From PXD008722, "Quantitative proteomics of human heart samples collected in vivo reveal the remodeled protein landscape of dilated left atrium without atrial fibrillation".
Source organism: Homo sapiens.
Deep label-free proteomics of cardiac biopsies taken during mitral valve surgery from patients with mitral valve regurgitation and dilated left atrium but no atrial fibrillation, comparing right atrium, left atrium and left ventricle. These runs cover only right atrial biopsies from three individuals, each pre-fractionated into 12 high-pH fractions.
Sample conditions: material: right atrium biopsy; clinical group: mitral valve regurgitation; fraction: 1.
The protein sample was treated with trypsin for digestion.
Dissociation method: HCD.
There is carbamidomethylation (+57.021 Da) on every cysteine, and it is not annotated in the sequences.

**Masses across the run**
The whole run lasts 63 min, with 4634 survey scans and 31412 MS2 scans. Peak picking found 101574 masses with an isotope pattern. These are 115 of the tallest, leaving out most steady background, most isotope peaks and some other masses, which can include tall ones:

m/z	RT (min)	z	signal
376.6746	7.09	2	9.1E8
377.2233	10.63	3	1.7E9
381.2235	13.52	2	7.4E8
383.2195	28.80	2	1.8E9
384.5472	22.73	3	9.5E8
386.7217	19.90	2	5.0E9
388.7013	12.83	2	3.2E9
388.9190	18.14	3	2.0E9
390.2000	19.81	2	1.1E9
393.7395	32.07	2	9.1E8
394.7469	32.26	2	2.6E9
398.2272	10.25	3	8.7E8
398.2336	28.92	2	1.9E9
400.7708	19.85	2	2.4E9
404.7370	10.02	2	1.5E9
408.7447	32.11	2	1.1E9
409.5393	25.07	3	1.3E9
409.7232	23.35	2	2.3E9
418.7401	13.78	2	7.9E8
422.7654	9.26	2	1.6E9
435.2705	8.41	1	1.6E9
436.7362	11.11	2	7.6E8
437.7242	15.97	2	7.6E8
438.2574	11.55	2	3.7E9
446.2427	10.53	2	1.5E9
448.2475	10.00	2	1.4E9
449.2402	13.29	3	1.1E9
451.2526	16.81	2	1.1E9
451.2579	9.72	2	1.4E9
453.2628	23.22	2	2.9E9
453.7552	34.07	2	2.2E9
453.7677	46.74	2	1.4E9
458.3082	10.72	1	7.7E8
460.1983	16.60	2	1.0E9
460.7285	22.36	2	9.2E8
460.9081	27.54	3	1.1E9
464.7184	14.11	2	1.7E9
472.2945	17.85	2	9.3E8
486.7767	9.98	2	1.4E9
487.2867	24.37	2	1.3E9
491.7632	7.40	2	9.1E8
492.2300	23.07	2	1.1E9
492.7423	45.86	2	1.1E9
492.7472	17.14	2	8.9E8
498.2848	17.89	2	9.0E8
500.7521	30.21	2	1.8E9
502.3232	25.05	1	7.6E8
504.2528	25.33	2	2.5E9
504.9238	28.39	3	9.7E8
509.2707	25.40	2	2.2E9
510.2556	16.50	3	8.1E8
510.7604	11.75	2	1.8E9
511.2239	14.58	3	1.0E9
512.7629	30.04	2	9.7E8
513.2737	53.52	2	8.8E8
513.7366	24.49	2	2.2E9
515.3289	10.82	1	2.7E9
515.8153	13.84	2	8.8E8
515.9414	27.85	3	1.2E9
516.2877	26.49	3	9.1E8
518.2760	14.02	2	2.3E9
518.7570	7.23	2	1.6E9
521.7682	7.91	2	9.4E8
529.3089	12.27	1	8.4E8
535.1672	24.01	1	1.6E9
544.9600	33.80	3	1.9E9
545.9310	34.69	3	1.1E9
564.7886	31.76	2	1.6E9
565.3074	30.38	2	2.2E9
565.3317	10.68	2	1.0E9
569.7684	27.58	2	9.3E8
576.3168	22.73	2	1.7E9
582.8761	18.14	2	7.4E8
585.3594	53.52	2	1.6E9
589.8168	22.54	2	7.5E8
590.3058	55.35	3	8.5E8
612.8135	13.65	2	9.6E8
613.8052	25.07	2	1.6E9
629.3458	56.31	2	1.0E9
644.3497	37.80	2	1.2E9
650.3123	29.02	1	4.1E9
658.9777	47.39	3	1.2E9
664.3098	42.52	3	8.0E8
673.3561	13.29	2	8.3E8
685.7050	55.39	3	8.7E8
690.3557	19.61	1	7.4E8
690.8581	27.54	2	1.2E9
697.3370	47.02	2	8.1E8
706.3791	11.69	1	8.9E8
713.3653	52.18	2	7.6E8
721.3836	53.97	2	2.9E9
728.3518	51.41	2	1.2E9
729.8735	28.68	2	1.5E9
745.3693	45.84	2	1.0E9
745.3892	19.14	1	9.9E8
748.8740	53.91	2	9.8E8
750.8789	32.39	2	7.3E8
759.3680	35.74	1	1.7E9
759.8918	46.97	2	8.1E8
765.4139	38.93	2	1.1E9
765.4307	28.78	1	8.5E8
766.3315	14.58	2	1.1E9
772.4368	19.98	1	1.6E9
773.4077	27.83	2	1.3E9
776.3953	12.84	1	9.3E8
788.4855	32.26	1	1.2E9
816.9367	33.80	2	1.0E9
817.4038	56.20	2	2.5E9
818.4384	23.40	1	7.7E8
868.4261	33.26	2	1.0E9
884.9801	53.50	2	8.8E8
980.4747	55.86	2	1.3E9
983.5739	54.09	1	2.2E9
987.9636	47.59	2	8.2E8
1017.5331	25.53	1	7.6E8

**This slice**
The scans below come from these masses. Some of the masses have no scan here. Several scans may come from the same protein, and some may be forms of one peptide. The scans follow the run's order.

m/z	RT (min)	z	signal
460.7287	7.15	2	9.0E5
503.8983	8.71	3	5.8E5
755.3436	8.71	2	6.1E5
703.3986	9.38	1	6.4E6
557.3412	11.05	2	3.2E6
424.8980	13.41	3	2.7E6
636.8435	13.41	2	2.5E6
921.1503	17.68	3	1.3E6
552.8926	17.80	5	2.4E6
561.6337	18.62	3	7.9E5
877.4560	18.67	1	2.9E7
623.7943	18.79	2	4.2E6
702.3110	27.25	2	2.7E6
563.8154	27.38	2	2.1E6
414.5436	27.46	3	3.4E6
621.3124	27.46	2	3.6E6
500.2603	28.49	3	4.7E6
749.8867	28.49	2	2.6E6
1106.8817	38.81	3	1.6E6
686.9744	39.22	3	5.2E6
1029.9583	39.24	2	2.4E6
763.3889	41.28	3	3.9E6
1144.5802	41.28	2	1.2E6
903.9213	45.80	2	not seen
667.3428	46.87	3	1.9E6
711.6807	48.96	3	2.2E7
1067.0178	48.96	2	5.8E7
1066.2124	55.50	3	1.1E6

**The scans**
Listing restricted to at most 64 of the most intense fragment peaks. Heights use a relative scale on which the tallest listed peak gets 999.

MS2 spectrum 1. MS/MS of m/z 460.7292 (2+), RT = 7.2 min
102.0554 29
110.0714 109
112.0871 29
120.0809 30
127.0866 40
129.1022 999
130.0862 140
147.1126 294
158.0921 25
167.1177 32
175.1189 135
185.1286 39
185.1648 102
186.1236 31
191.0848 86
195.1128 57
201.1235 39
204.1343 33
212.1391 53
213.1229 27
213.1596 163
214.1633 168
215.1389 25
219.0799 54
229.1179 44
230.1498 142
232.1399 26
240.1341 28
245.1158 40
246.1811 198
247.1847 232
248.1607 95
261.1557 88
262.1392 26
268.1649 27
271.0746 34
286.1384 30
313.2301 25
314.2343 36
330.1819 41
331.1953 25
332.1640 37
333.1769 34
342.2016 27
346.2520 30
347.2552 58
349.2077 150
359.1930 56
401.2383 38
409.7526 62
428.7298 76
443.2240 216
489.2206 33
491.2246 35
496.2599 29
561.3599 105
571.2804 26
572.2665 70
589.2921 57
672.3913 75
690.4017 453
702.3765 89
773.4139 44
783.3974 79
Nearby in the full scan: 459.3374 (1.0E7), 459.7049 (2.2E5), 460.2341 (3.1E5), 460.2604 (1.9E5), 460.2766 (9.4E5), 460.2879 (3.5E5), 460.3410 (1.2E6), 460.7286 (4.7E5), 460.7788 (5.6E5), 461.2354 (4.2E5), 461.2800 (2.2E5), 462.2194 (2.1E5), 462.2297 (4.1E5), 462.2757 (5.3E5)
Matches:
#1 M[+15.9949]AIQQADK, probability 99%
Peak assignments:
147.11  y1
262.14  y2
333.18  y3
589.29  y5
702.38  y6
773.41  y7
219.08  b2
332.16  b3
129.10  y1-H2O
130.09  y1-NH3
245.12  y2-NH3
443.22  y4-H2O
571.28  y5-H2O
572.27  y5-NH3
268.16  b3-CH4SO
191.08  a2
428.73  precursor-CH4SO++
Likely also present: TKEVITTK [z=2] - b2 230.15, y2 248.16, y3 349.21, b3 359.19, y5 561.36, b6 672.39, y6 690.40

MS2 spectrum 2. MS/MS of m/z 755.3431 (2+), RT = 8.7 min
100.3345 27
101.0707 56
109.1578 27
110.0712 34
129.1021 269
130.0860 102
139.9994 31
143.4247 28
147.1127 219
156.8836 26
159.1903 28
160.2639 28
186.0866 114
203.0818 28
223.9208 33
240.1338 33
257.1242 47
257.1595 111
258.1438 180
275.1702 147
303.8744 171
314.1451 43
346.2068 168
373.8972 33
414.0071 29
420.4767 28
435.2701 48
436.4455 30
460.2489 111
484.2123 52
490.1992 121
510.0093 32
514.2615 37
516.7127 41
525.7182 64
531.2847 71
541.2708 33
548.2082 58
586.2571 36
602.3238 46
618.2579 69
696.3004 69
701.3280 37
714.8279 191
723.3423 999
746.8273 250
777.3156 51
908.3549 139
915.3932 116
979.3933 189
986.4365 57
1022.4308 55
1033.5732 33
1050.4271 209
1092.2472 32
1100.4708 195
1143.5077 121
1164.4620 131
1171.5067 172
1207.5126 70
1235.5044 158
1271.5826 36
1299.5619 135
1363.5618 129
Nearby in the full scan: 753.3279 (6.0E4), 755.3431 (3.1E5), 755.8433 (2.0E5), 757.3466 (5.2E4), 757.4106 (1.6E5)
Matches:
#1 REM[+15.9949]DQTMAANAQK, probability 99%
Peak assignments:
147.11  y1
275.17  y2
346.21  y3
460.25  y4
531.28  y5
602.32  y6
548.21  b4
777.32  b6
908.35  b7
979.39  b8
490.20  b8++
1050.43  b9
525.72  b9++
1164.46  b10
1235.50  b11
618.26  b11++
1363.56  b12
129.10  y1-H2O
130.09  y1-NH3
257.16  y2-H2O
258.14  y2-NH3
514.26  y5-NH3
1207.51  y11-NH3
484.21  b4-CH4SO
915.39  b8-CH4SO
986.44  b9-CH4SO
516.71  b9-H2O++
1100.47  b10-CH4SO
1171.51  b11-CH4SO
1299.56  b12-CH4SO
1022.43  a9
723.34  precursor-CH4SO++
746.83  precursor-NH3++
186.09  internal AN
203.08  internal MA
257.12  internal AAN
314.15  internal NAQ
101.07  immonium Q

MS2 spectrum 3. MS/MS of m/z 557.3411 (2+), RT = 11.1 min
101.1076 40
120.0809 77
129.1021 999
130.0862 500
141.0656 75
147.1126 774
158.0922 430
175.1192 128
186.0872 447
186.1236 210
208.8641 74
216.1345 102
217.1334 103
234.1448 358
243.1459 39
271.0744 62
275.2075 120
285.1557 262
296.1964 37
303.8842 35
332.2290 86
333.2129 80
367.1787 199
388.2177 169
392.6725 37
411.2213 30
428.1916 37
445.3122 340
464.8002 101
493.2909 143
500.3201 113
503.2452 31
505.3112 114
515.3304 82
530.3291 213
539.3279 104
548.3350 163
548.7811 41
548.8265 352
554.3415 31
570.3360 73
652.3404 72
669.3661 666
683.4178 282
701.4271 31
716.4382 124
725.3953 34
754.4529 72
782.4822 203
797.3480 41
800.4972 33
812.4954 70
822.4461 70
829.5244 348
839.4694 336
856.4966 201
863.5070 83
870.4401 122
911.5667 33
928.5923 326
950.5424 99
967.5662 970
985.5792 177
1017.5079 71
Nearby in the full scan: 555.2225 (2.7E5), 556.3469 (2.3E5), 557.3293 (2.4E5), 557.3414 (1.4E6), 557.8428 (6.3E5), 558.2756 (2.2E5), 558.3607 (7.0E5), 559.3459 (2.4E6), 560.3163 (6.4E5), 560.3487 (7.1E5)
Matches:
#1 NAVIRDLGKK, probability 99%
Peak assignments:
147.11  y1
275.21  y2
332.23  y3
445.31  y4
716.44  y6
829.52  y7
928.59  y8
464.80  y8++
500.32  y9++
186.09  b2
285.16  b3
554.34  b5
669.37  b6
839.47  b8
967.57  b9
129.10  y1-H2O
130.09  y1-NH3
812.50  y7-NH3
911.57  y8-NH3
652.34  b6-NH3
822.45  b8-NH3
950.54  b9-NH3
158.09  a2
548.34  precursor-H2O++
548.83  precursor-NH3++
186.12  internal GK
101.11  immonium K

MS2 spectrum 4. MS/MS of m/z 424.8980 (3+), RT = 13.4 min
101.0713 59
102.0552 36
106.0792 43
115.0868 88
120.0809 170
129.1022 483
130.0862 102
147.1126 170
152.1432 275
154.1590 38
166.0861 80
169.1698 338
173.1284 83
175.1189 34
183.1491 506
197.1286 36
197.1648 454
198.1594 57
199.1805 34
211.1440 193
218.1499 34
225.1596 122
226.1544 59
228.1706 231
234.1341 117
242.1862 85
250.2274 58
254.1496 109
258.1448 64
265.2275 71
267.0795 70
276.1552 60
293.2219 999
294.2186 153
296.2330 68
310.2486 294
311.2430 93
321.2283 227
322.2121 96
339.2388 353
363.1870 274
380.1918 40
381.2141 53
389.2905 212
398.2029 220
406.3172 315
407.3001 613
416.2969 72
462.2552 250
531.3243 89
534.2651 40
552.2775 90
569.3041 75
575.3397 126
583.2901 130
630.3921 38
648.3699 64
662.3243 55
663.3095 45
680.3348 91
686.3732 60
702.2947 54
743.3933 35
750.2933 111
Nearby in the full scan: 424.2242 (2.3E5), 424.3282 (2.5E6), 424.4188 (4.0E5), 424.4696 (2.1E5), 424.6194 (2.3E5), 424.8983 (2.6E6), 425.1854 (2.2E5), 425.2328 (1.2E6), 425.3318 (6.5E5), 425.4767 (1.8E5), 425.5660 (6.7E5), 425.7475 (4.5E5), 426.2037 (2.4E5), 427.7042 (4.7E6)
Matches:
#1 EGKTPGQIVSEK, probability 90%
Peak assignments:
147.11  y1
276.16  y2
363.19  y3
462.26  y4
575.34  y5
129.10  y1-H2O
130.09  y1-NH3
258.14  y2-H2O
686.37  y6-NH3
743.39  y7-NH3
398.20  b4-H2O
552.28  b6-H2O
680.33  b7-H2O
102.06  a1
101.07  immonium Q

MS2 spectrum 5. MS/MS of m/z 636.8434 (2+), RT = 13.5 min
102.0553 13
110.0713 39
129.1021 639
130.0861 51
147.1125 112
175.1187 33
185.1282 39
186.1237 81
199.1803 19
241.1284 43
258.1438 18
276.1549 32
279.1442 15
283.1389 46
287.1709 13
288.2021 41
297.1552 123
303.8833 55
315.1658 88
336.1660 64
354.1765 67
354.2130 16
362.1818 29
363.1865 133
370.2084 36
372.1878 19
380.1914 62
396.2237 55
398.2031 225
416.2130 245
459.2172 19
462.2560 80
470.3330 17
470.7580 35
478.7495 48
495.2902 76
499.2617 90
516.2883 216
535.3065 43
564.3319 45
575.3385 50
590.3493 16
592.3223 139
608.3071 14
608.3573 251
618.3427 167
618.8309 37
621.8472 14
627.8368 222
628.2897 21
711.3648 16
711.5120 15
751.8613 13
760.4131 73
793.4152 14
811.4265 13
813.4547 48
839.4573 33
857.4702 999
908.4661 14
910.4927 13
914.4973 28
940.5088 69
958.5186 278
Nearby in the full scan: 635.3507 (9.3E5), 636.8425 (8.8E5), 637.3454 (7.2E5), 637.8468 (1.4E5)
Same neutral mass as scan 4, at another charge and at about the same time. Shared peaks include scan 4's y1, y2, y3, y4 and y5.
Matches:
#1 EGKTPGQIVSEK, probability 99%
Peak assignments:
147.11  y1
276.15  y2
363.19  y3
462.26  y4
575.34  y5
760.41  y7
857.47  y8
958.52  y9
315.17  b3
416.21  b4
811.43  b8
910.49  b9
129.10  y1-H2O
130.09  y1-NH3
258.14  y2-H2O
839.46  y8-H2O
940.51  y9-H2O
470.76  y9-H2O++
297.16  b3-H2O
398.20  b4-H2O
793.42  b8-H2O
102.06  a1
287.17  a3
627.84  precursor-H2O++
186.12  internal GK
283.14  internal PGQ
396.22  internal PGQI
495.29  internal PGQIV

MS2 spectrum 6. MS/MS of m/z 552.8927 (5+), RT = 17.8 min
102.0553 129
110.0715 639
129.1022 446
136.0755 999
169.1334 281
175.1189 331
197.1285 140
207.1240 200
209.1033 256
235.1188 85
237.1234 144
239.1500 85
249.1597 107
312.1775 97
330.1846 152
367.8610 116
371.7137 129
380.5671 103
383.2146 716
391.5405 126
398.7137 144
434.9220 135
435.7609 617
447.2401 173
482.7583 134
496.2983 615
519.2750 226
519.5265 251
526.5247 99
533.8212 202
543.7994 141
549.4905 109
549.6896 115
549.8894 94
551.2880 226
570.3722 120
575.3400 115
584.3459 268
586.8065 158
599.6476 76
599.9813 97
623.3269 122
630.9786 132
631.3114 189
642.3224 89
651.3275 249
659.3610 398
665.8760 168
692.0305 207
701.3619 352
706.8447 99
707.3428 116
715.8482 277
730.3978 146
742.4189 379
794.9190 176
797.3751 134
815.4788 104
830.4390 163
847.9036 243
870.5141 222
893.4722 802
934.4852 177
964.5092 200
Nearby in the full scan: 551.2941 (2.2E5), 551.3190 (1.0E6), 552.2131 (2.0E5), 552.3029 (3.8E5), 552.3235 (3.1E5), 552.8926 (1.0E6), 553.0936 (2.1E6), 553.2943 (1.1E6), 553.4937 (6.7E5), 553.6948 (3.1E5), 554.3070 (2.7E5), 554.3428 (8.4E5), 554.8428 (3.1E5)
Matches:
#1 VRVSKGDKPVTYEEAHAPHYIAHR, probability 99%
Peak assignments:
175.12  y1
312.18  y2
383.21  y3
496.30  y4
659.36  y5
330.18  y5++
398.71  y6++
893.47  y7
447.24  y7++
964.51  y8
482.76  y8++
551.29  y9++
367.86  y9+++
586.81  y10++
391.54  y10+++
651.33  y11++
715.85  y12++
797.38  y13++
847.90  y14++
630.98  y16+++
570.37  b5
742.42  b7
371.71  b7++
870.51  b8
435.76  b8++
533.82  b10++
584.35  b11++
665.88  b12++
730.40  b13++
794.92  b14++
830.44  b15++
599.65  b16+++
934.49  b17++
623.33  b17+++
701.36  b19+++
642.32  y11-H2O++
706.84  y12-H2O++
239.15  b2-NH3
575.34  b11-H2O++
549.49  precursor-NH3^5
169.13  internal PV-CO
197.13  internal PV
207.12  internal PH-CO
209.10  internal AH
235.12  internal PH
102.06  immonium E
110.07  immonium H
136.08  immonium Y
549.69  precursor-NH3^5 isotope
549.89  precursor-NH3^5 2nd isotope
599.98  b16+++ isotope
631.31  y16+++ isotope
707.34  y12-H2O++ isotope

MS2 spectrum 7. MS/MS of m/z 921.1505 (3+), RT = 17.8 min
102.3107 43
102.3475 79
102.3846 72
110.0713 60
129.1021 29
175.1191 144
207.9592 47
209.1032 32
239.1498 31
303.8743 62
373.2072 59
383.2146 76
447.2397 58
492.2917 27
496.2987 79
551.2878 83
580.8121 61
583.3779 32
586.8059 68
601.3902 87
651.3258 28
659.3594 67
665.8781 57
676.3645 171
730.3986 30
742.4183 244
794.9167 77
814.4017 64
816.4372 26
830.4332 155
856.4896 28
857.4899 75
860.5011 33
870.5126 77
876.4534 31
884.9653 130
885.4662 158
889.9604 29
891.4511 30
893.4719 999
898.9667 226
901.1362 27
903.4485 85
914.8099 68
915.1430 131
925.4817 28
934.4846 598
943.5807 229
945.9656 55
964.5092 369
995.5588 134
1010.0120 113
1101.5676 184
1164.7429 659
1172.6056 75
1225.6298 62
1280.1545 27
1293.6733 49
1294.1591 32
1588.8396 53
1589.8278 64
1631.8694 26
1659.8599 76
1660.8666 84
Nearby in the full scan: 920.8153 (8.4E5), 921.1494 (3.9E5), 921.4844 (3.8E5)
Matches:
#1 VRVSKGDKPVTYEEAHAPHYIAHR as its M+1 isotope, probability 99%
Peak assignments:
175.12  y1
383.21  y3
496.30  y4
659.36  y5
893.47  y7
447.24  y7++
964.51  y8
1101.57  y9
551.29  y9++
1172.61  y10
586.81  y10++
651.33  y11++
945.97  y16++
1010.01  y17++
742.42  b7
870.51  b8
665.88  b12++
730.40  b13++
1588.84  b14
794.92  b14++
1659.86  b15
830.43  b15++
898.97  b16++
934.48  b17++
1293.67  b23++
876.45  y7-NH3
239.15  b2-NH3
889.96  b16-H2O++
925.48  b17-H2O++
1631.87  a15
914.81  precursor-H2O+++
915.14  precursor-NH3+++
209.10  internal AH
110.07  immonium H
1660.87  b15 isotope

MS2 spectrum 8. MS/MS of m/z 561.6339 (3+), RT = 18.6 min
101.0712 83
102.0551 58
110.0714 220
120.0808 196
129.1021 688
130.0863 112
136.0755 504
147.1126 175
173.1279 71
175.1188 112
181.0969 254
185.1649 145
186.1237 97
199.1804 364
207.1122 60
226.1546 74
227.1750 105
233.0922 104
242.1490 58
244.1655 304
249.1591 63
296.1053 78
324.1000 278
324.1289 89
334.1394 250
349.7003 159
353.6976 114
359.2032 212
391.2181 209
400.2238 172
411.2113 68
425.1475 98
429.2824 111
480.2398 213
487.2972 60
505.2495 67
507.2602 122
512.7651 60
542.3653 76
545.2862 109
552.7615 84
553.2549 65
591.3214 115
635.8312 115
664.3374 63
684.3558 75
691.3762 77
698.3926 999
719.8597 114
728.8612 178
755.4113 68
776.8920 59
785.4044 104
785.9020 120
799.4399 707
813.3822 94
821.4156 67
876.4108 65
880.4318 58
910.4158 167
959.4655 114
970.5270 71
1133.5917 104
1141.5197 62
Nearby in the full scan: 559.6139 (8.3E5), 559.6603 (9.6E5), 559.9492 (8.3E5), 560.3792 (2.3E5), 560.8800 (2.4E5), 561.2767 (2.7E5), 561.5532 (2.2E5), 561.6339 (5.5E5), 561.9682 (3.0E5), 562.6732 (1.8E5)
Matches:
#1 IIEGHYNGEQLGKPK, probability 99%
Peak assignments:
147.11  y1
244.17  y2
429.28  y4
542.37  y5
970.53  y9
1133.59  y10
635.83  y11++
664.34  y12++
728.86  y13++
785.40  y14++
227.18  b2
1141.52  b10
129.10  y1-H2O
130.09  y1-NH3
226.15  y2-H2O
719.86  y13-H2O++
776.89  y14-NH3++
199.18  a2
324.13  internal EGH
101.07  immonium Q
102.06  immonium E
110.07  immonium H
136.08  immonium Y
785.90  y14++ isotope

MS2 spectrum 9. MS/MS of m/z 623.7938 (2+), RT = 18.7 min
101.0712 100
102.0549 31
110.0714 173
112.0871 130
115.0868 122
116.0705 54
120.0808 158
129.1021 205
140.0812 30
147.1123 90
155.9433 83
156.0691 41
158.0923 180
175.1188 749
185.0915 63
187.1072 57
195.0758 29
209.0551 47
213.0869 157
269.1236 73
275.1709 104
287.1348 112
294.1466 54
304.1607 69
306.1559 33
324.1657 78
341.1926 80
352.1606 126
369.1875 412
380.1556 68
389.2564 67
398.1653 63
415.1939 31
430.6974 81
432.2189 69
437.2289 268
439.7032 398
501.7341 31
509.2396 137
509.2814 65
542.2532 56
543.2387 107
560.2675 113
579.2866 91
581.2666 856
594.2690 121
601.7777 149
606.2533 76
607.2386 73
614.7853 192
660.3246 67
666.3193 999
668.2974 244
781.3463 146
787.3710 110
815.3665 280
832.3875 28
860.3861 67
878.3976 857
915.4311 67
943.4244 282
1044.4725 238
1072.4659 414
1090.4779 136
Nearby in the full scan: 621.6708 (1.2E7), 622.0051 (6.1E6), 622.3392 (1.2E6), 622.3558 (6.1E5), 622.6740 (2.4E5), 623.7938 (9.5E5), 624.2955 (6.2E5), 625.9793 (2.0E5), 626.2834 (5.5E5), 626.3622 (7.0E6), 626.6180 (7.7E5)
Matches:
#1 [-17.0265]-QTRPDSFQER, probability 99%
Peak assignments:
175.12  y1
304.16  y2
432.22  y3
579.29  y4
666.32  y5
781.35  y6
878.40  y7
439.70  y7++
213.09  b2
369.19  b3
581.27  b5
668.30  b6
815.37  b7
943.42  b8
1072.47  b9
158.09  y1-NH3
287.13  y2-NH3
415.19  y3-NH3
860.39  y7-H2O
430.70  y7-H2O++
509.24  y8-NH3++
195.08  b2-H2O
352.16  b3-NH3
185.09  a2
341.19  a3
787.37  a7
915.43  a8
1044.47  a9
614.79  precursor-H2O++
101.07  immonium Q
102.05  immonium E
112.09  immonium R-NH3
120.08  immonium F

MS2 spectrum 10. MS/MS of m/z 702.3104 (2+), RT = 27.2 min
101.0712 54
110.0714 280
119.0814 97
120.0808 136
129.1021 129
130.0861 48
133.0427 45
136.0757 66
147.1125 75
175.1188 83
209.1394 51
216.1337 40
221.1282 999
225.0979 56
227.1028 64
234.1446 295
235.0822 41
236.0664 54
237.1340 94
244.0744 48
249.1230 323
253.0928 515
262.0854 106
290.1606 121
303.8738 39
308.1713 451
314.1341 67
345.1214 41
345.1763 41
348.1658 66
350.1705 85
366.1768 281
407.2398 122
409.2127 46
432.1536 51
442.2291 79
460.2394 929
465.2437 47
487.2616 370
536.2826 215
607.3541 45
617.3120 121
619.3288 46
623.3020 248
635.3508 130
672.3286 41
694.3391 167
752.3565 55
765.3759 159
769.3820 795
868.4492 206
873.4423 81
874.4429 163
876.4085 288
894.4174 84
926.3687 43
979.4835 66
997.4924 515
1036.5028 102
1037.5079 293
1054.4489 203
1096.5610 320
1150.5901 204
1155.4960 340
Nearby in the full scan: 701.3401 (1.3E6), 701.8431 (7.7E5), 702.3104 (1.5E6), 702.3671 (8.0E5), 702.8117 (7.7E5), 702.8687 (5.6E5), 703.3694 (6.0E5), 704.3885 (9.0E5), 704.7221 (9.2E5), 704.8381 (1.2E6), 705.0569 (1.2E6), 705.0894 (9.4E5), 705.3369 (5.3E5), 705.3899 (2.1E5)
Matches:
#1 TFTCT[+27.9949]AAYPESK, probability 90%
Peak assignments:
147.11  y1
234.14  y2
460.24  y4
623.30  y5
694.34  y6
765.38  y7
894.42  y8
1054.45  y9
1155.50  y10
249.12  b2
350.17  b3
129.10  y1-H2O
130.09  y1-NH3
216.13  y2-H2O
345.18  y3-H2O
442.23  y4-H2O
876.41  y8-H2O
926.37  b8-H2O
221.13  a2
227.10  internal PE
244.07  internal TC-H2O
262.09  internal TC
314.13  internal PES
432.15  internal CT[+27.9949]AA
120.08  immonium F
133.04  immonium C(cam)
136.08  immonium Y

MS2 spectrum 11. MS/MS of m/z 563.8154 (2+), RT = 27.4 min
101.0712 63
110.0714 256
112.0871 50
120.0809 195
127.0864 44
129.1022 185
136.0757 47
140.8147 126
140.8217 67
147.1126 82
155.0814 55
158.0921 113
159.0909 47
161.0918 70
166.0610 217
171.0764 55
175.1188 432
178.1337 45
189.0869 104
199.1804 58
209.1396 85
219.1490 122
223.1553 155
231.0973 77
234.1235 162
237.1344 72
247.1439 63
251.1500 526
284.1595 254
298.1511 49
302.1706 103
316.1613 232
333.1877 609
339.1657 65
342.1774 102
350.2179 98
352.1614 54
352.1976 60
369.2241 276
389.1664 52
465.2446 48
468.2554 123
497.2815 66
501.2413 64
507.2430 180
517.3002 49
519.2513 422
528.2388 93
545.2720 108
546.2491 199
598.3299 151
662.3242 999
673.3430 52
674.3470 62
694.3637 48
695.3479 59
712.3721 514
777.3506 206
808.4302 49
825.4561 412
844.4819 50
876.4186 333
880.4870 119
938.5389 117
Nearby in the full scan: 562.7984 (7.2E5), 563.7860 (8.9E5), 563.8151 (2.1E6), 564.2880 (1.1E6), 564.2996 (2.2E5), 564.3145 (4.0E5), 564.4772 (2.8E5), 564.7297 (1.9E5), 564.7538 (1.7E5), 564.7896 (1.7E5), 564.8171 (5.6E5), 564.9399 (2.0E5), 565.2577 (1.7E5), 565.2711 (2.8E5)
Matches:
#1 TSLLNTQPPR, probability 99%
Peak assignments:
175.12  y1
369.22  y3
497.28  y4
598.33  y5
712.37  y6
825.46  y7
938.54  y8
189.09  b2
302.17  b3
158.09  y1-NH3
352.20  y3-NH3
694.36  y6-H2O
695.35  y6-NH3
808.43  y7-NH3
171.08  b2-H2O
284.16  b3-H2O
161.09  a2
101.07  immonium Q
112.09  immonium R-NH3

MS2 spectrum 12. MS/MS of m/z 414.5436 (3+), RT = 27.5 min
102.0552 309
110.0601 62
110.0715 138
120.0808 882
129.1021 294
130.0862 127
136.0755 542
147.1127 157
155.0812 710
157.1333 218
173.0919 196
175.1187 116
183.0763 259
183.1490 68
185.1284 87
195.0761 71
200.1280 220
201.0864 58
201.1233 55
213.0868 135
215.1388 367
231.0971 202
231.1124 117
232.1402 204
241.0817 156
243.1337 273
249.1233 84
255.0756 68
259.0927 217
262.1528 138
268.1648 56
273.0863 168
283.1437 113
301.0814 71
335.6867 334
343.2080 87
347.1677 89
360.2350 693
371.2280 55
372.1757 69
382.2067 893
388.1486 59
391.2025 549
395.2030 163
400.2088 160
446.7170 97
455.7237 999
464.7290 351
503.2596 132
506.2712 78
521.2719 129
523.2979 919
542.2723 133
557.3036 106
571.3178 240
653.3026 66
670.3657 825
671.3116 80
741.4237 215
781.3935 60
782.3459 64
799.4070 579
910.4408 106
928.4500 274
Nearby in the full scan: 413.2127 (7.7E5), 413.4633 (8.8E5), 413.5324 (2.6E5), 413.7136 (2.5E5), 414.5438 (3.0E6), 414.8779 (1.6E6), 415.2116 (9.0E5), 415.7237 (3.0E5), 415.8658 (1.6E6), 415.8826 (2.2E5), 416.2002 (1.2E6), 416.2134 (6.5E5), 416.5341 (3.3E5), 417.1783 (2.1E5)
Matches:
#1 EALEEFYGRK, probability 99%
Peak assignments:
147.11  y1
360.24  y3
523.30  y4
262.15  y4++
670.37  y5
335.69  y5++
799.41  y6
400.21  y6++
928.45  y7
464.73  y7++
521.27  y8++
201.09  b2
129.10  y1-H2O
130.09  y1-NH3
343.21  y3-NH3
506.27  y4-NH3
781.39  y6-H2O
391.20  y6-H2O++
910.44  y7-H2O
455.72  y7-H2O++
183.08  b2-H2O
102.06  a1
173.09  a2
157.13  internal AL-CO
185.13  internal AL
215.14  internal LE-CO
231.10  internal EE-CO
241.08  internal EE-H2O
243.13  internal LE
259.09  internal EE
372.18  internal LEE
120.08  immonium F
136.08  immonium Y

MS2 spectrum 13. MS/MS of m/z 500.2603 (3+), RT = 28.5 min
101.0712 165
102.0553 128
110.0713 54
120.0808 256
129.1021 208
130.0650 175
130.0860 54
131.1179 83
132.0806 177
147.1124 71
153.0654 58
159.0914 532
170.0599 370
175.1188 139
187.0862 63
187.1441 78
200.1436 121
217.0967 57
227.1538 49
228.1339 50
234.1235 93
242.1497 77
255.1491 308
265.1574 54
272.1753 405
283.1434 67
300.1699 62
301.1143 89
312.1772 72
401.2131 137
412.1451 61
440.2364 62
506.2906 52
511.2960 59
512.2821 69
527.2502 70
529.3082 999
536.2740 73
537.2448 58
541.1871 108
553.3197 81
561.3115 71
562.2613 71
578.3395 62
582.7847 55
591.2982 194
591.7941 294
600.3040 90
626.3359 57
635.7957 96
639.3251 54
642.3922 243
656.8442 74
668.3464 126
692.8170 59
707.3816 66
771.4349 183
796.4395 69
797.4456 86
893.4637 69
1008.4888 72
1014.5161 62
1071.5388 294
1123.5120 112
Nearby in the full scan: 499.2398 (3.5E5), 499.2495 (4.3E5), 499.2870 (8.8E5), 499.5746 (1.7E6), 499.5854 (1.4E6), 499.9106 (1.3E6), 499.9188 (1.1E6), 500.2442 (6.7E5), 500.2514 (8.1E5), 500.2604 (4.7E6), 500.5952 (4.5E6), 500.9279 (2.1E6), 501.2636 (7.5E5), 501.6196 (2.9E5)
Matches:
#1 WLQGS[+27.9949]QELPREK, probability 85%
Peak assignments:
147.11  y1
529.31  y4
265.16  y4++
642.39  y5
771.43  y6
1014.52  y8
1071.54  y9
536.27  y9++
600.30  y10++
656.84  y11++
300.17  b2
129.10  y1-H2O
130.09  y1-NH3
511.30  y4-H2O
512.28  y4-NH3
591.30  y10-H2O++
591.79  y10-NH3++
272.18  a2
242.15  internal LQ
301.11  internal QGS[+27.9949]
101.07  immonium Q
102.06  immonium E
159.09  immonium W

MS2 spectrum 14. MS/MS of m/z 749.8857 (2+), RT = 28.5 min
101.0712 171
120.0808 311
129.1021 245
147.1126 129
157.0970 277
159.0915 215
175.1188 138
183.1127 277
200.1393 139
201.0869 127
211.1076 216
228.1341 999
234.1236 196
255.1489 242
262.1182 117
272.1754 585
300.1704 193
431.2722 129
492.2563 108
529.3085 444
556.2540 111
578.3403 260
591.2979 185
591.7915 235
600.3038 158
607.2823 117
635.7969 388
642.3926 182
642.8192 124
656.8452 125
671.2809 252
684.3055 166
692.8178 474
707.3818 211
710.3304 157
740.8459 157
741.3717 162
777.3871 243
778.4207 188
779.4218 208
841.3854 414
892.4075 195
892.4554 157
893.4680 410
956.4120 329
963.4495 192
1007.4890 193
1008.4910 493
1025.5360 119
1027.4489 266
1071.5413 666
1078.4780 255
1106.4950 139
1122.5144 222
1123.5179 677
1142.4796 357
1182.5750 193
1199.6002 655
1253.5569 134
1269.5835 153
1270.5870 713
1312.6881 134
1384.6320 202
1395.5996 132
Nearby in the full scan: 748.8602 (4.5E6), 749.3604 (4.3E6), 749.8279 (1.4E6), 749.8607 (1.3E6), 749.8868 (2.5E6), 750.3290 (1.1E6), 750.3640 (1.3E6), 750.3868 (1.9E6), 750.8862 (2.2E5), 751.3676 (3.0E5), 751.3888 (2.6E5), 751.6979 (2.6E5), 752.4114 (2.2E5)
The same neutral mass as scan 13, in a different charge state and at about the same time. The peaks in common include that scan's b2, y1, y4, y5, y9, y10++ and y11++.
Matches:
#1 WLQGS[+27.9949]QELPREK, probability 85%
Peak assignments:
147.11  y1
529.31  y4
642.39  y5
1071.54  y9
1199.60  y10
600.30  y10++
1312.69  y11
656.85  y11++
300.17  b2
129.10  y1-H2O
1182.58  y10-NH3
591.30  y10-H2O++
591.79  y10-NH3++
710.33  b6-H2O
272.18  a2
741.37  precursor-NH3++
101.07  immonium Q
159.09  immonium W

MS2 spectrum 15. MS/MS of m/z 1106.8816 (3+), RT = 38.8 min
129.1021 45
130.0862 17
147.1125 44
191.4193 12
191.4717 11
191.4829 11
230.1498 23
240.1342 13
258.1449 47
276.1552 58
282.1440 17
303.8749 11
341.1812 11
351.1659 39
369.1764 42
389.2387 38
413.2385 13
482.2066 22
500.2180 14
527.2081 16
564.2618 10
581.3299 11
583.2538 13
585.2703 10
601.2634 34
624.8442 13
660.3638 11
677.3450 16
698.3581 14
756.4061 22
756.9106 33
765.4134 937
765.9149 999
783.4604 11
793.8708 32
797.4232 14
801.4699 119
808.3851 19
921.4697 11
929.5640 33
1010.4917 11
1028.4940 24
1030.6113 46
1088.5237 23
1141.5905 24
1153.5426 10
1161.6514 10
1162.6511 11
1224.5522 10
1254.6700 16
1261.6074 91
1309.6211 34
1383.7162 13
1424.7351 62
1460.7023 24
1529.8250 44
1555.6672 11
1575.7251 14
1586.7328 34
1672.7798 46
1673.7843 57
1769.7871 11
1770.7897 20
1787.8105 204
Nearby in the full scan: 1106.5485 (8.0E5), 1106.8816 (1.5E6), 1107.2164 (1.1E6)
Matches:
#1 GSSILRMLEDWIKPENFQKGCQM[+15.9949]YLEK as its M+2 isotope, probability 55%
Peak assignments:
147.11  y1
276.16  y2
389.24  y3
1787.81  y14
1529.83  b13
765.41  b13++
129.10  y1-H2O
130.09  y1-NH3
258.14  y2-H2O
1769.79  y14-H2O
1770.79  y14-NH3
1383.72  b12-H2O
756.41  b13-H2O++
756.91  b13-H2O++ isotope
765.91  b13++ isotope

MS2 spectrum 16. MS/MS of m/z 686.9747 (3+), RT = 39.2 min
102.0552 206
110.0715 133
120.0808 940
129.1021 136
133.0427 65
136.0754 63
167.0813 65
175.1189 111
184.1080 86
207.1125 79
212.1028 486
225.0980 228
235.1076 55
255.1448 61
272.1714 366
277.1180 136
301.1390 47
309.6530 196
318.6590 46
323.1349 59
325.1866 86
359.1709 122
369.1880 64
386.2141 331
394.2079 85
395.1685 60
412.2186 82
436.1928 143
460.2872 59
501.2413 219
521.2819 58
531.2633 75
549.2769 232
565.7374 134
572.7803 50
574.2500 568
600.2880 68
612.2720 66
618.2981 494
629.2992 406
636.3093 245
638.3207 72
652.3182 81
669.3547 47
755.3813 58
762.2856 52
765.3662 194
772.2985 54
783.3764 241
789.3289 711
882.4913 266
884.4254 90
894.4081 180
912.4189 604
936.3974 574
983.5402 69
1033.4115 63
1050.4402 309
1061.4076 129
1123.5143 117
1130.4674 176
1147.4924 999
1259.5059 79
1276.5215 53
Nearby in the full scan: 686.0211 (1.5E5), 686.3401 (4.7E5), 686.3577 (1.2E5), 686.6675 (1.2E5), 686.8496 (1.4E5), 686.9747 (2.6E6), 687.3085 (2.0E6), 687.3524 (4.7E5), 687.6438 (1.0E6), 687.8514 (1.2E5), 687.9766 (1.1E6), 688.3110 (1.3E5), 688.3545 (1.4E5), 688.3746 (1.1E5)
Matches:
#1 HSPNLSFEPNFCQDNPR, probability 99%
Peak assignments:
175.12  y1
272.17  y2
386.21  y3
501.24  y4
629.30  y5
789.33  y6
395.17  y6++
936.40  y7
1050.44  y8
1147.49  y9
574.25  y9++
225.10  b2
436.19  b4
549.28  b5
636.31  b6
318.66  b6++
783.38  b7
912.42  b8
1123.51  b10
255.14  y2-NH3
369.19  y3-NH3
612.27  y5-NH3
772.30  y6-NH3
1033.41  y8-NH3
1130.47  y9-NH3
565.74  y9-NH3++
1259.51  y10-NH3
531.26  b5-H2O
618.30  b6-H2O
309.65  b6-H2O++
765.37  b7-H2O
894.41  b8-H2O
521.28  a5
755.38  a7
884.43  a8
184.11  internal PN-CO
207.11  internal SF-CO
212.10  internal PN
235.11  internal SF
277.12  internal FE
325.19  internal PNL
359.17  internal PNF
412.22  internal SPNL
762.29  internal PNFCQD
102.06  immonium E
110.07  immonium H
120.08  immonium F
133.04  immonium C(cam)

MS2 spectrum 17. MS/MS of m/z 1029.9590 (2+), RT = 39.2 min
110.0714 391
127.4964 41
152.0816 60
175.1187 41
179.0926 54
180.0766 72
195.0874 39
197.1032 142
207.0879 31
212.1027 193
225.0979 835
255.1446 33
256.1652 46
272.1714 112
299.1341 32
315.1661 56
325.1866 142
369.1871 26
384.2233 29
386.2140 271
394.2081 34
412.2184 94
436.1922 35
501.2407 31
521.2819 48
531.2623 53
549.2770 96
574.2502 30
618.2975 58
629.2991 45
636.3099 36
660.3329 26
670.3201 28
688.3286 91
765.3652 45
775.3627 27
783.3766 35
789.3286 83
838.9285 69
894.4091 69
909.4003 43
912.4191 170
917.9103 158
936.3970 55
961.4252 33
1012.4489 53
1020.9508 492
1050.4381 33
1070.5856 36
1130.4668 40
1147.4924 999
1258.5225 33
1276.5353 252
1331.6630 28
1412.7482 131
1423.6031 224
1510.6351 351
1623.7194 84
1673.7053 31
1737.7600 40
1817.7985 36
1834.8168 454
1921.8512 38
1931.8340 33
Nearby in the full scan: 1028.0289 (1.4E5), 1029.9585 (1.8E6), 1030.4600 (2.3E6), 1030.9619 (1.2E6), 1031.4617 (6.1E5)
Same neutral mass as scan 16, in a different charge state and at about the same time. The peaks in common include that scan's y3, y4, y5, y6, y7, y8, y9 and y9++.
Matches:
#1 HSPNLSFEPNFCQDNPR, probability 99%
Peak assignments:
175.12  y1
272.17  y2
386.21  y3
501.24  y4
629.30  y5
789.33  y6
936.40  y7
1050.44  y8
1147.49  y9
574.25  y9++
1276.54  y10
1423.60  y11
1510.64  y12
1623.72  y13
1737.76  y14
1834.82  y15
917.91  y15++
1921.85  y16
961.43  y16++
225.10  b2
436.19  b4
549.28  b5
636.31  b6
783.38  b7
912.42  b8
1673.71  b14
255.14  y2-NH3
369.19  y3-NH3
1130.47  y9-NH3
1258.52  y10-H2O
1817.80  y15-NH3
909.40  y15-NH3++
207.09  b2-H2O
531.26  b5-H2O
618.30  b6-H2O
765.37  b7-H2O
894.41  b8-H2O
197.10  a2
521.28  a5
1020.95  precursor-H2O++
212.10  internal PN
299.13  internal SPN
315.17  internal NLS
325.19  internal PNL
412.22  internal SPNL
688.33  internal PNLSFE
110.07  immonium H

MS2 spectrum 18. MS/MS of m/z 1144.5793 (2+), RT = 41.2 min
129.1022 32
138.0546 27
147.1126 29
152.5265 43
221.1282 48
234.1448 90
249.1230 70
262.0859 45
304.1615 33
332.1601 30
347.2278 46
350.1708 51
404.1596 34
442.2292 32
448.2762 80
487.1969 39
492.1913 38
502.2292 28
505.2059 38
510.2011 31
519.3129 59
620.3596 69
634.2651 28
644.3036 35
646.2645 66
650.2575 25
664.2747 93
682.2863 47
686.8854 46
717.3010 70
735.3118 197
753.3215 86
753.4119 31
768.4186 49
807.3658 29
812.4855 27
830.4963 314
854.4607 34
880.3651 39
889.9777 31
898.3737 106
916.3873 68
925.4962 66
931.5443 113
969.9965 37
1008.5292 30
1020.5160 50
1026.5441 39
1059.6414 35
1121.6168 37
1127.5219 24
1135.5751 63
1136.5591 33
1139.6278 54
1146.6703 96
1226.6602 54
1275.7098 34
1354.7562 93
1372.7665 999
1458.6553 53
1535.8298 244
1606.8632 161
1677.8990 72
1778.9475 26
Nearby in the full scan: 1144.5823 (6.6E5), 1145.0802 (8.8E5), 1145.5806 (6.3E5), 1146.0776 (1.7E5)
Against scan 10, this peptide measures about 884.54 Da heavier. Recurring here: that scan's b2, b3, y1 and y2. Moved by the same mass: scan 10's y8 to 1778.95 (y17 here).
Matches:
#1 TFTCTAAYPESKTPLTATLSK, probability 99%
Peak assignments:
147.11  y1
234.14  y2
347.23  y3
448.28  y4
519.31  y5
620.36  y6
830.50  y8
931.54  y9
1059.64  y10
1146.67  y11
1275.71  y12
1372.77  y13
686.89  y13++
1535.83  y14
768.42  y14++
1606.86  y15
1677.90  y16
1778.95  y17
889.98  y17++
970.00  y18++
1020.52  y19++
249.12  b2
350.17  b3
510.20  b4
682.29  b6
753.32  b7
916.39  b8
1458.66  b13
129.10  y1-H2O
812.49  y8-H2O
1354.76  y13-H2O
332.16  b3-H2O
492.19  b4-H2O
664.27  b6-H2O
735.31  b7-H2O
898.37  b8-H2O
221.13  a2
1135.58  precursor-H2O++
262.09  internal TC
404.16  internal CTAA
442.23  internal PESK

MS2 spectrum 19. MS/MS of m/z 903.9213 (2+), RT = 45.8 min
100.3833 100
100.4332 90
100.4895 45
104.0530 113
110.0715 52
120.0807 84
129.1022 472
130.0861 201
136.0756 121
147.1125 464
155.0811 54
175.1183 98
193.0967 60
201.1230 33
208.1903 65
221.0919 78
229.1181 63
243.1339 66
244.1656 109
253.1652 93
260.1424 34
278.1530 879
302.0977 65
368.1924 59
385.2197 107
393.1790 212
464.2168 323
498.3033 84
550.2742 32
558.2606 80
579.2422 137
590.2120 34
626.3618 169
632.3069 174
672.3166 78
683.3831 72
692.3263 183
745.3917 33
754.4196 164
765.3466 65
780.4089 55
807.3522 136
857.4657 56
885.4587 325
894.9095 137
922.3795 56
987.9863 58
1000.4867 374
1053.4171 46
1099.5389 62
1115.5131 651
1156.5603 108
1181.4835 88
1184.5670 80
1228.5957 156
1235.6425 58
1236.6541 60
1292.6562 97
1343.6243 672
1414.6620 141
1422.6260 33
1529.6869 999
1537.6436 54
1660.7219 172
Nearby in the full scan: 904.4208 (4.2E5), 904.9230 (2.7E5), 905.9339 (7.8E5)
Matches:
#1 LRDLQGAMDDLDADMK, probability 99%
Peak assignments:
147.11  y1
278.15  y2
393.18  y3
464.22  y4
579.24  y5
692.33  y6
807.35  y7
922.38  y8
1053.42  y9
1181.48  y11
1422.63  y13
1537.64  y14
385.22  b3
498.30  b4
626.36  b5
683.38  b6
754.42  b7
885.46  b8
1000.49  b9
1115.51  b10
558.26  b10++
1228.60  b11
1343.62  b12
672.32  b12++
1414.66  b13
1529.69  b14
765.35  b14++
1660.72  b15
129.10  y1-H2O
130.09  y1-NH3
260.14  y2-H2O
253.17  b2-NH3
368.19  b3-NH3
857.47  a8
894.91  precursor-H2O++
201.12  internal DL-CO
229.12  internal DL
302.10  internal DAD
104.05  immonium M

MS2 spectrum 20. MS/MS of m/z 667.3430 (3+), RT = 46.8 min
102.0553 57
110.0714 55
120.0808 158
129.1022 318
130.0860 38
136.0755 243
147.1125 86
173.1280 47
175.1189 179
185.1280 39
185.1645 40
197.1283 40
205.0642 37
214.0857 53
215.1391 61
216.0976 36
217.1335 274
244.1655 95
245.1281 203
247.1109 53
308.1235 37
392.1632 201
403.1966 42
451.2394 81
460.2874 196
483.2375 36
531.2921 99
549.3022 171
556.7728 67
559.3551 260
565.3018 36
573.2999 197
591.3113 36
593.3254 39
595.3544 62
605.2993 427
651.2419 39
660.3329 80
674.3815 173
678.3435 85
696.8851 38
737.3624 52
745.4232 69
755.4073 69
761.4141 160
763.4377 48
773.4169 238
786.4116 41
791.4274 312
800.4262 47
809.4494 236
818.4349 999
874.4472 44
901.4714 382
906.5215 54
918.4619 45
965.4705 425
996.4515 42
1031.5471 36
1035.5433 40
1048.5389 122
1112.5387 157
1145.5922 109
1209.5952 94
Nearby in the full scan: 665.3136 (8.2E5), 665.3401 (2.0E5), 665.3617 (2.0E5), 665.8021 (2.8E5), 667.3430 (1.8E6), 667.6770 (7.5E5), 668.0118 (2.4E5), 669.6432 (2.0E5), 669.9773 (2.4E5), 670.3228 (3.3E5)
Matches:
#1 ELKGYSIPFM[+15.9949]GSDVSVVR, probability 99%
Peak assignments:
175.12  y1
460.29  y4
559.36  y5
674.38  y6
761.41  y7
818.43  y8
965.47  y9
483.24  y9++
1112.54  y10
556.77  y10++
1209.60  y11
605.30  y11++
591.31  b5
678.34  b6
791.43  b7
1035.54  b9
800.43  y8-H2O
901.47  y9-CH4SO
451.24  y9-CH4SO++
1048.54  y10-CH4SO
1145.59  y11-CH4SO
573.30  b5-H2O
660.33  b6-H2O
773.42  b7-H2O
102.06  a1
215.14  a2
763.44  a7
205.06  internal M[+15.9949]G
217.13  internal PF-CO
245.13  internal PF
308.12  internal GYS
392.16  internal PFM[+15.9949]
651.24  internal PFM[+15.9949]GSD
120.08  immonium F
136.08  immonium Y

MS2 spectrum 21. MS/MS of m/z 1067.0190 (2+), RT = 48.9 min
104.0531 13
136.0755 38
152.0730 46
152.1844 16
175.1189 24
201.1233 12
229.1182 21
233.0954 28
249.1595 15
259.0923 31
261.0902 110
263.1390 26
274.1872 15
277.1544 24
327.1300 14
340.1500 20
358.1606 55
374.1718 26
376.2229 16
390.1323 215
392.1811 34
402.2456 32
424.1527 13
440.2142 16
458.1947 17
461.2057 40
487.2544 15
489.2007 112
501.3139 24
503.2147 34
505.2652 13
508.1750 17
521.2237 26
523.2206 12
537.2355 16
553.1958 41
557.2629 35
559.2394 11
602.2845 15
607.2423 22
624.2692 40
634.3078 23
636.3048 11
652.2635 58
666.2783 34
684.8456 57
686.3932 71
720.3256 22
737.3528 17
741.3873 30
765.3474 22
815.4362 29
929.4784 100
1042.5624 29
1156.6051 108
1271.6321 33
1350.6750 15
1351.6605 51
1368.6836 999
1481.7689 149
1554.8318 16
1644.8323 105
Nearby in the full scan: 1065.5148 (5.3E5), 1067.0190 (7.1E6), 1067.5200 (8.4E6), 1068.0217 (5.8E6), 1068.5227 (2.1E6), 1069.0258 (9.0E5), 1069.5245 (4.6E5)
Matches:
#1 MEEVYLPDNINEGQVQVR, probability 99%
Peak assignments:
175.12  y1
274.19  y2
402.25  y3
501.31  y4
686.39  y6
815.44  y7
929.48  y8
1042.56  y9
1156.61  y10
1271.63  y11
1368.68  y12
684.85  y12++
1481.77  y13
741.39  y13++
1644.83  y14
261.09  b2
390.13  b3
489.20  b4
652.26  b5
765.35  b6
1350.68  y12-H2O
1351.66  y12-NH3
233.10  a2
461.21  a4
624.27  a5
737.35  a6
201.12  internal EV-CO
229.12  internal EV
249.16  internal YL-CO
259.09  internal EE
263.14  internal VY
277.15  internal YL
327.13  internal PDN
340.15  internal EEV-H2O
358.16  internal EEV
374.17  internal EVY-H2O
376.22  internal VYL
392.18  internal EVY
440.21  internal LPDN
505.27  internal EVYL
521.22  internal EEVY
104.05  immonium M
136.08  immonium Y

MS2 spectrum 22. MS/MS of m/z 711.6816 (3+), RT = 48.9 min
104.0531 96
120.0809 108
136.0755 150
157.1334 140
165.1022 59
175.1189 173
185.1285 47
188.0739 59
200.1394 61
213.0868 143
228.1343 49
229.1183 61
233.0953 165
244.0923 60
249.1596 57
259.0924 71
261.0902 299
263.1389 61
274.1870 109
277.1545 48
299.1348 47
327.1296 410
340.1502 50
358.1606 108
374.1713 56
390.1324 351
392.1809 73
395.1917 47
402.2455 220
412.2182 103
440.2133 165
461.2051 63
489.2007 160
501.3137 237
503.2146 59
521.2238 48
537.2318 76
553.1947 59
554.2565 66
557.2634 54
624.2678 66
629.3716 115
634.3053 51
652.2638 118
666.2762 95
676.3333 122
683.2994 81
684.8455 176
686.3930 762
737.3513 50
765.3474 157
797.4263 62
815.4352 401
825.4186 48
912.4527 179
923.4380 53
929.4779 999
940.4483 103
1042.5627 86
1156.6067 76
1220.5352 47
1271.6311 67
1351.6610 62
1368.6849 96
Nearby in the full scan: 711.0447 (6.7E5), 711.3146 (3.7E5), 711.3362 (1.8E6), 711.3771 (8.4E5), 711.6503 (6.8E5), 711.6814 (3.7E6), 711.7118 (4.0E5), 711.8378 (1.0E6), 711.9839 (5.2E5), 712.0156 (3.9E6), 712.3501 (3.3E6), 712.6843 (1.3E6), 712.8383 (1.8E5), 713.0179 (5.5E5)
Same neutral mass as scan 21, in a different charge state and at about the same time. Recurring here: scan 21's y6, y7, y8, y9, y10, y11, y12 and y12++.
Matches:
#1 MEEVYLPDNINEGQVQVR, probability 99%
Peak assignments:
175.12  y1
274.19  y2
402.25  y3
501.31  y4
629.37  y5
686.39  y6
815.44  y7
929.48  y8
1042.56  y9
1156.61  y10
1271.63  y11
1368.68  y12
684.85  y12++
261.09  b2
390.13  b3
489.20  b4
652.26  b5
765.35  b6
797.43  y7-H2O
912.45  y8-NH3
1351.66  y12-NH3
676.33  y12-NH3++
233.10  a2
461.21  a4
624.27  a5
737.35  a6
200.14  internal NI-CO
213.09  internal PD
228.13  internal NI
229.12  internal EV
244.09  internal NE
249.16  internal YL-CO
259.09  internal EE
263.14  internal VY
277.15  internal YL
327.13  internal PDN
340.15  internal EEV-H2O
358.16  internal EEV
374.17  internal EVY-H2O
392.18  internal EVY
440.21  internal LPDN
521.22  internal EEVY
554.26  internal PDNIN
683.30  internal PDNINE
104.05  immonium M
136.08  immonium Y

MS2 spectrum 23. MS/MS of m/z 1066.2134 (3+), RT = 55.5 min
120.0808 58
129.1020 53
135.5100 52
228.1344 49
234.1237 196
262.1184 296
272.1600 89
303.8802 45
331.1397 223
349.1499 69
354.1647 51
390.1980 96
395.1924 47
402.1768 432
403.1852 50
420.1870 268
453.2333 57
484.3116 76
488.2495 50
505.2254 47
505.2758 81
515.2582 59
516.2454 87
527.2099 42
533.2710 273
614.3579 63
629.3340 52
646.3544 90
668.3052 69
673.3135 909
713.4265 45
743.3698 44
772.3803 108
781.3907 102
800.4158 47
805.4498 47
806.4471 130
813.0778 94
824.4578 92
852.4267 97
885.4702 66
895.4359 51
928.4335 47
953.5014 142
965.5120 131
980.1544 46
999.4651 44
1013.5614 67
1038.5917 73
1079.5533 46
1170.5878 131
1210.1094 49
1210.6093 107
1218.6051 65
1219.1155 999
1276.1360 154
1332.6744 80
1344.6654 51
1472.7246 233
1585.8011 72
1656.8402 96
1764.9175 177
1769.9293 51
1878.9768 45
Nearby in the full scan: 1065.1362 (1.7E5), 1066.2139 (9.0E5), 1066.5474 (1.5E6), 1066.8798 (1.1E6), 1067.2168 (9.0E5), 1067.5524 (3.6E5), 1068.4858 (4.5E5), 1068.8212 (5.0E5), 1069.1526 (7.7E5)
Matches:
#1 NFSAIINPPQ[+0.9840]ACILAIGASEDKLVPADNEK, probability 90%
Peak assignments:
390.20  y3
505.23  y4
673.31  y6
772.38  y7
885.47  y8
1013.56  y9
1344.67  y12
1472.72  y14
1585.80  y15
1656.84  y16
1769.93  y17
1170.59  y22++
1219.12  y23++
1276.14  y24++
1332.67  y25++
262.12  b2
349.15  b3
420.19  b4
533.27  b5
646.35  b6
129.10  y1-H2O
1210.11  y23-H2O++
1210.61  y23-NH3++
331.14  b3-H2O
402.18  b4-H2O
515.26  b5-H2O
516.25  b5-NH3
629.33  b6-NH3
743.37  b7-NH3
234.12  a2
505.28  a5
228.13  internal IN
272.16  internal SAI
395.19  internal PPQ[+0.9840]A
527.21  internal PADNE
668.31  internal PPQ[+0.9840]ACI
120.08  immonium F

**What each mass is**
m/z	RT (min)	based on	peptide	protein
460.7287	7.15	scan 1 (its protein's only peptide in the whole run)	M[+15.9949]AIQQADK	NAA25 (rests on one peptide)
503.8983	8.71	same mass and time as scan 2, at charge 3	REM[+15.9949]DQTMAANAQK	CMPK1
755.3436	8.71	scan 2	REM[+15.9949]DQTMAANAQK	CMPK1
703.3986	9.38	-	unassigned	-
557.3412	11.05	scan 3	NAVIRDLGKK	MYPN
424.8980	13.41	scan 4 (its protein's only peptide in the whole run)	EGKTPGQIVSEK	GATB (rests on one peptide)
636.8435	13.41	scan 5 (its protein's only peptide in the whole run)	EGKTPGQIVSEK	GATB (rests on one peptide)
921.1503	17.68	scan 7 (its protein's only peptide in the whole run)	VRVSKGDKPVTYEEAHAPHYIAHR as its M+1 isotope	MRPS24 (rests on one peptide)
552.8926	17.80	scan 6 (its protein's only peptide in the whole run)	VRVSKGDKPVTYEEAHAPHYIAHR	MRPS24 (rests on one peptide)
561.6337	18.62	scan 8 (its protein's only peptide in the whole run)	IIEGHYNGEQLGKPK	GPAM (rests on one peptide)
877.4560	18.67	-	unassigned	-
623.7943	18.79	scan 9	[-17.0265]-QTRPDSFQER	MYPN
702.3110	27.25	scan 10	TFTCT[+27.9949]AAYPESK	IGHA1
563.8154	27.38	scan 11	TSLLNTQPPR	CLASP1
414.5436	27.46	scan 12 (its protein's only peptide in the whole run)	EALEEFYGRK	DPH5 (rests on one peptide)
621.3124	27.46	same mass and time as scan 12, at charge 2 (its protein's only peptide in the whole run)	EALEEFYGRK	DPH5 (rests on one peptide)
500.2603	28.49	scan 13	WLQGS[+27.9949]QELPREK	IGHA1 (or a close relative)
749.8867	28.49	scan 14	WLQGS[+27.9949]QELPREK	IGHA1 (or a close relative)
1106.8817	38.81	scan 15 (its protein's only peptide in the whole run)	GSSILRMLEDWIKPENFQKGCQM[+15.9949]YLEK as its M+2 isotope (uncertain)	ENPEP, if the peptide is right (rests on one peptide)
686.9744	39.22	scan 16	HSPNLSFEPNFCQDNPR	MYPN
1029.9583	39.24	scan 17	HSPNLSFEPNFCQDNPR	MYPN
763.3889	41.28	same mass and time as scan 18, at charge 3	TFTCTAAYPESKTPLTATLSK	IGHA1
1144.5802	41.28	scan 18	TFTCTAAYPESKTPLTATLSK	IGHA1
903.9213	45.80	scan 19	LRDLQGAMDDLDADMK	UTRN
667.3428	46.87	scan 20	ELKGYSIPFM[+15.9949]GSDVSVVR	SCCPDH
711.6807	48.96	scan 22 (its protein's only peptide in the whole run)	MEEVYLPDNINEGQVQVR	PTGR2 (rests on one peptide)
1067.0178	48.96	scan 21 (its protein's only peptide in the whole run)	MEEVYLPDNINEGQVQVR	PTGR2 (rests on one peptide)
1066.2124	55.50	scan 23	NFSAIINPPQ[+0.9840]ACILAIGASEDKLVPADNEK	DLAT

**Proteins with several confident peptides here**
- Scans 3, 9, 16 and 17: 3 peptides of Myopalladin (MYPN, Q86TC9). These scans cover residues 107-123, 622-631 and 881-890 of its 1320 residues.
- Scans 10, 13, 14 and 18: 3 peptides of Immunoglobulin heavy constant alpha 1 (IGHA1, P01876). These scans cover residues 201-221 and 264-275 of its 398 residues. 1 of the peptides could also come from a close relative.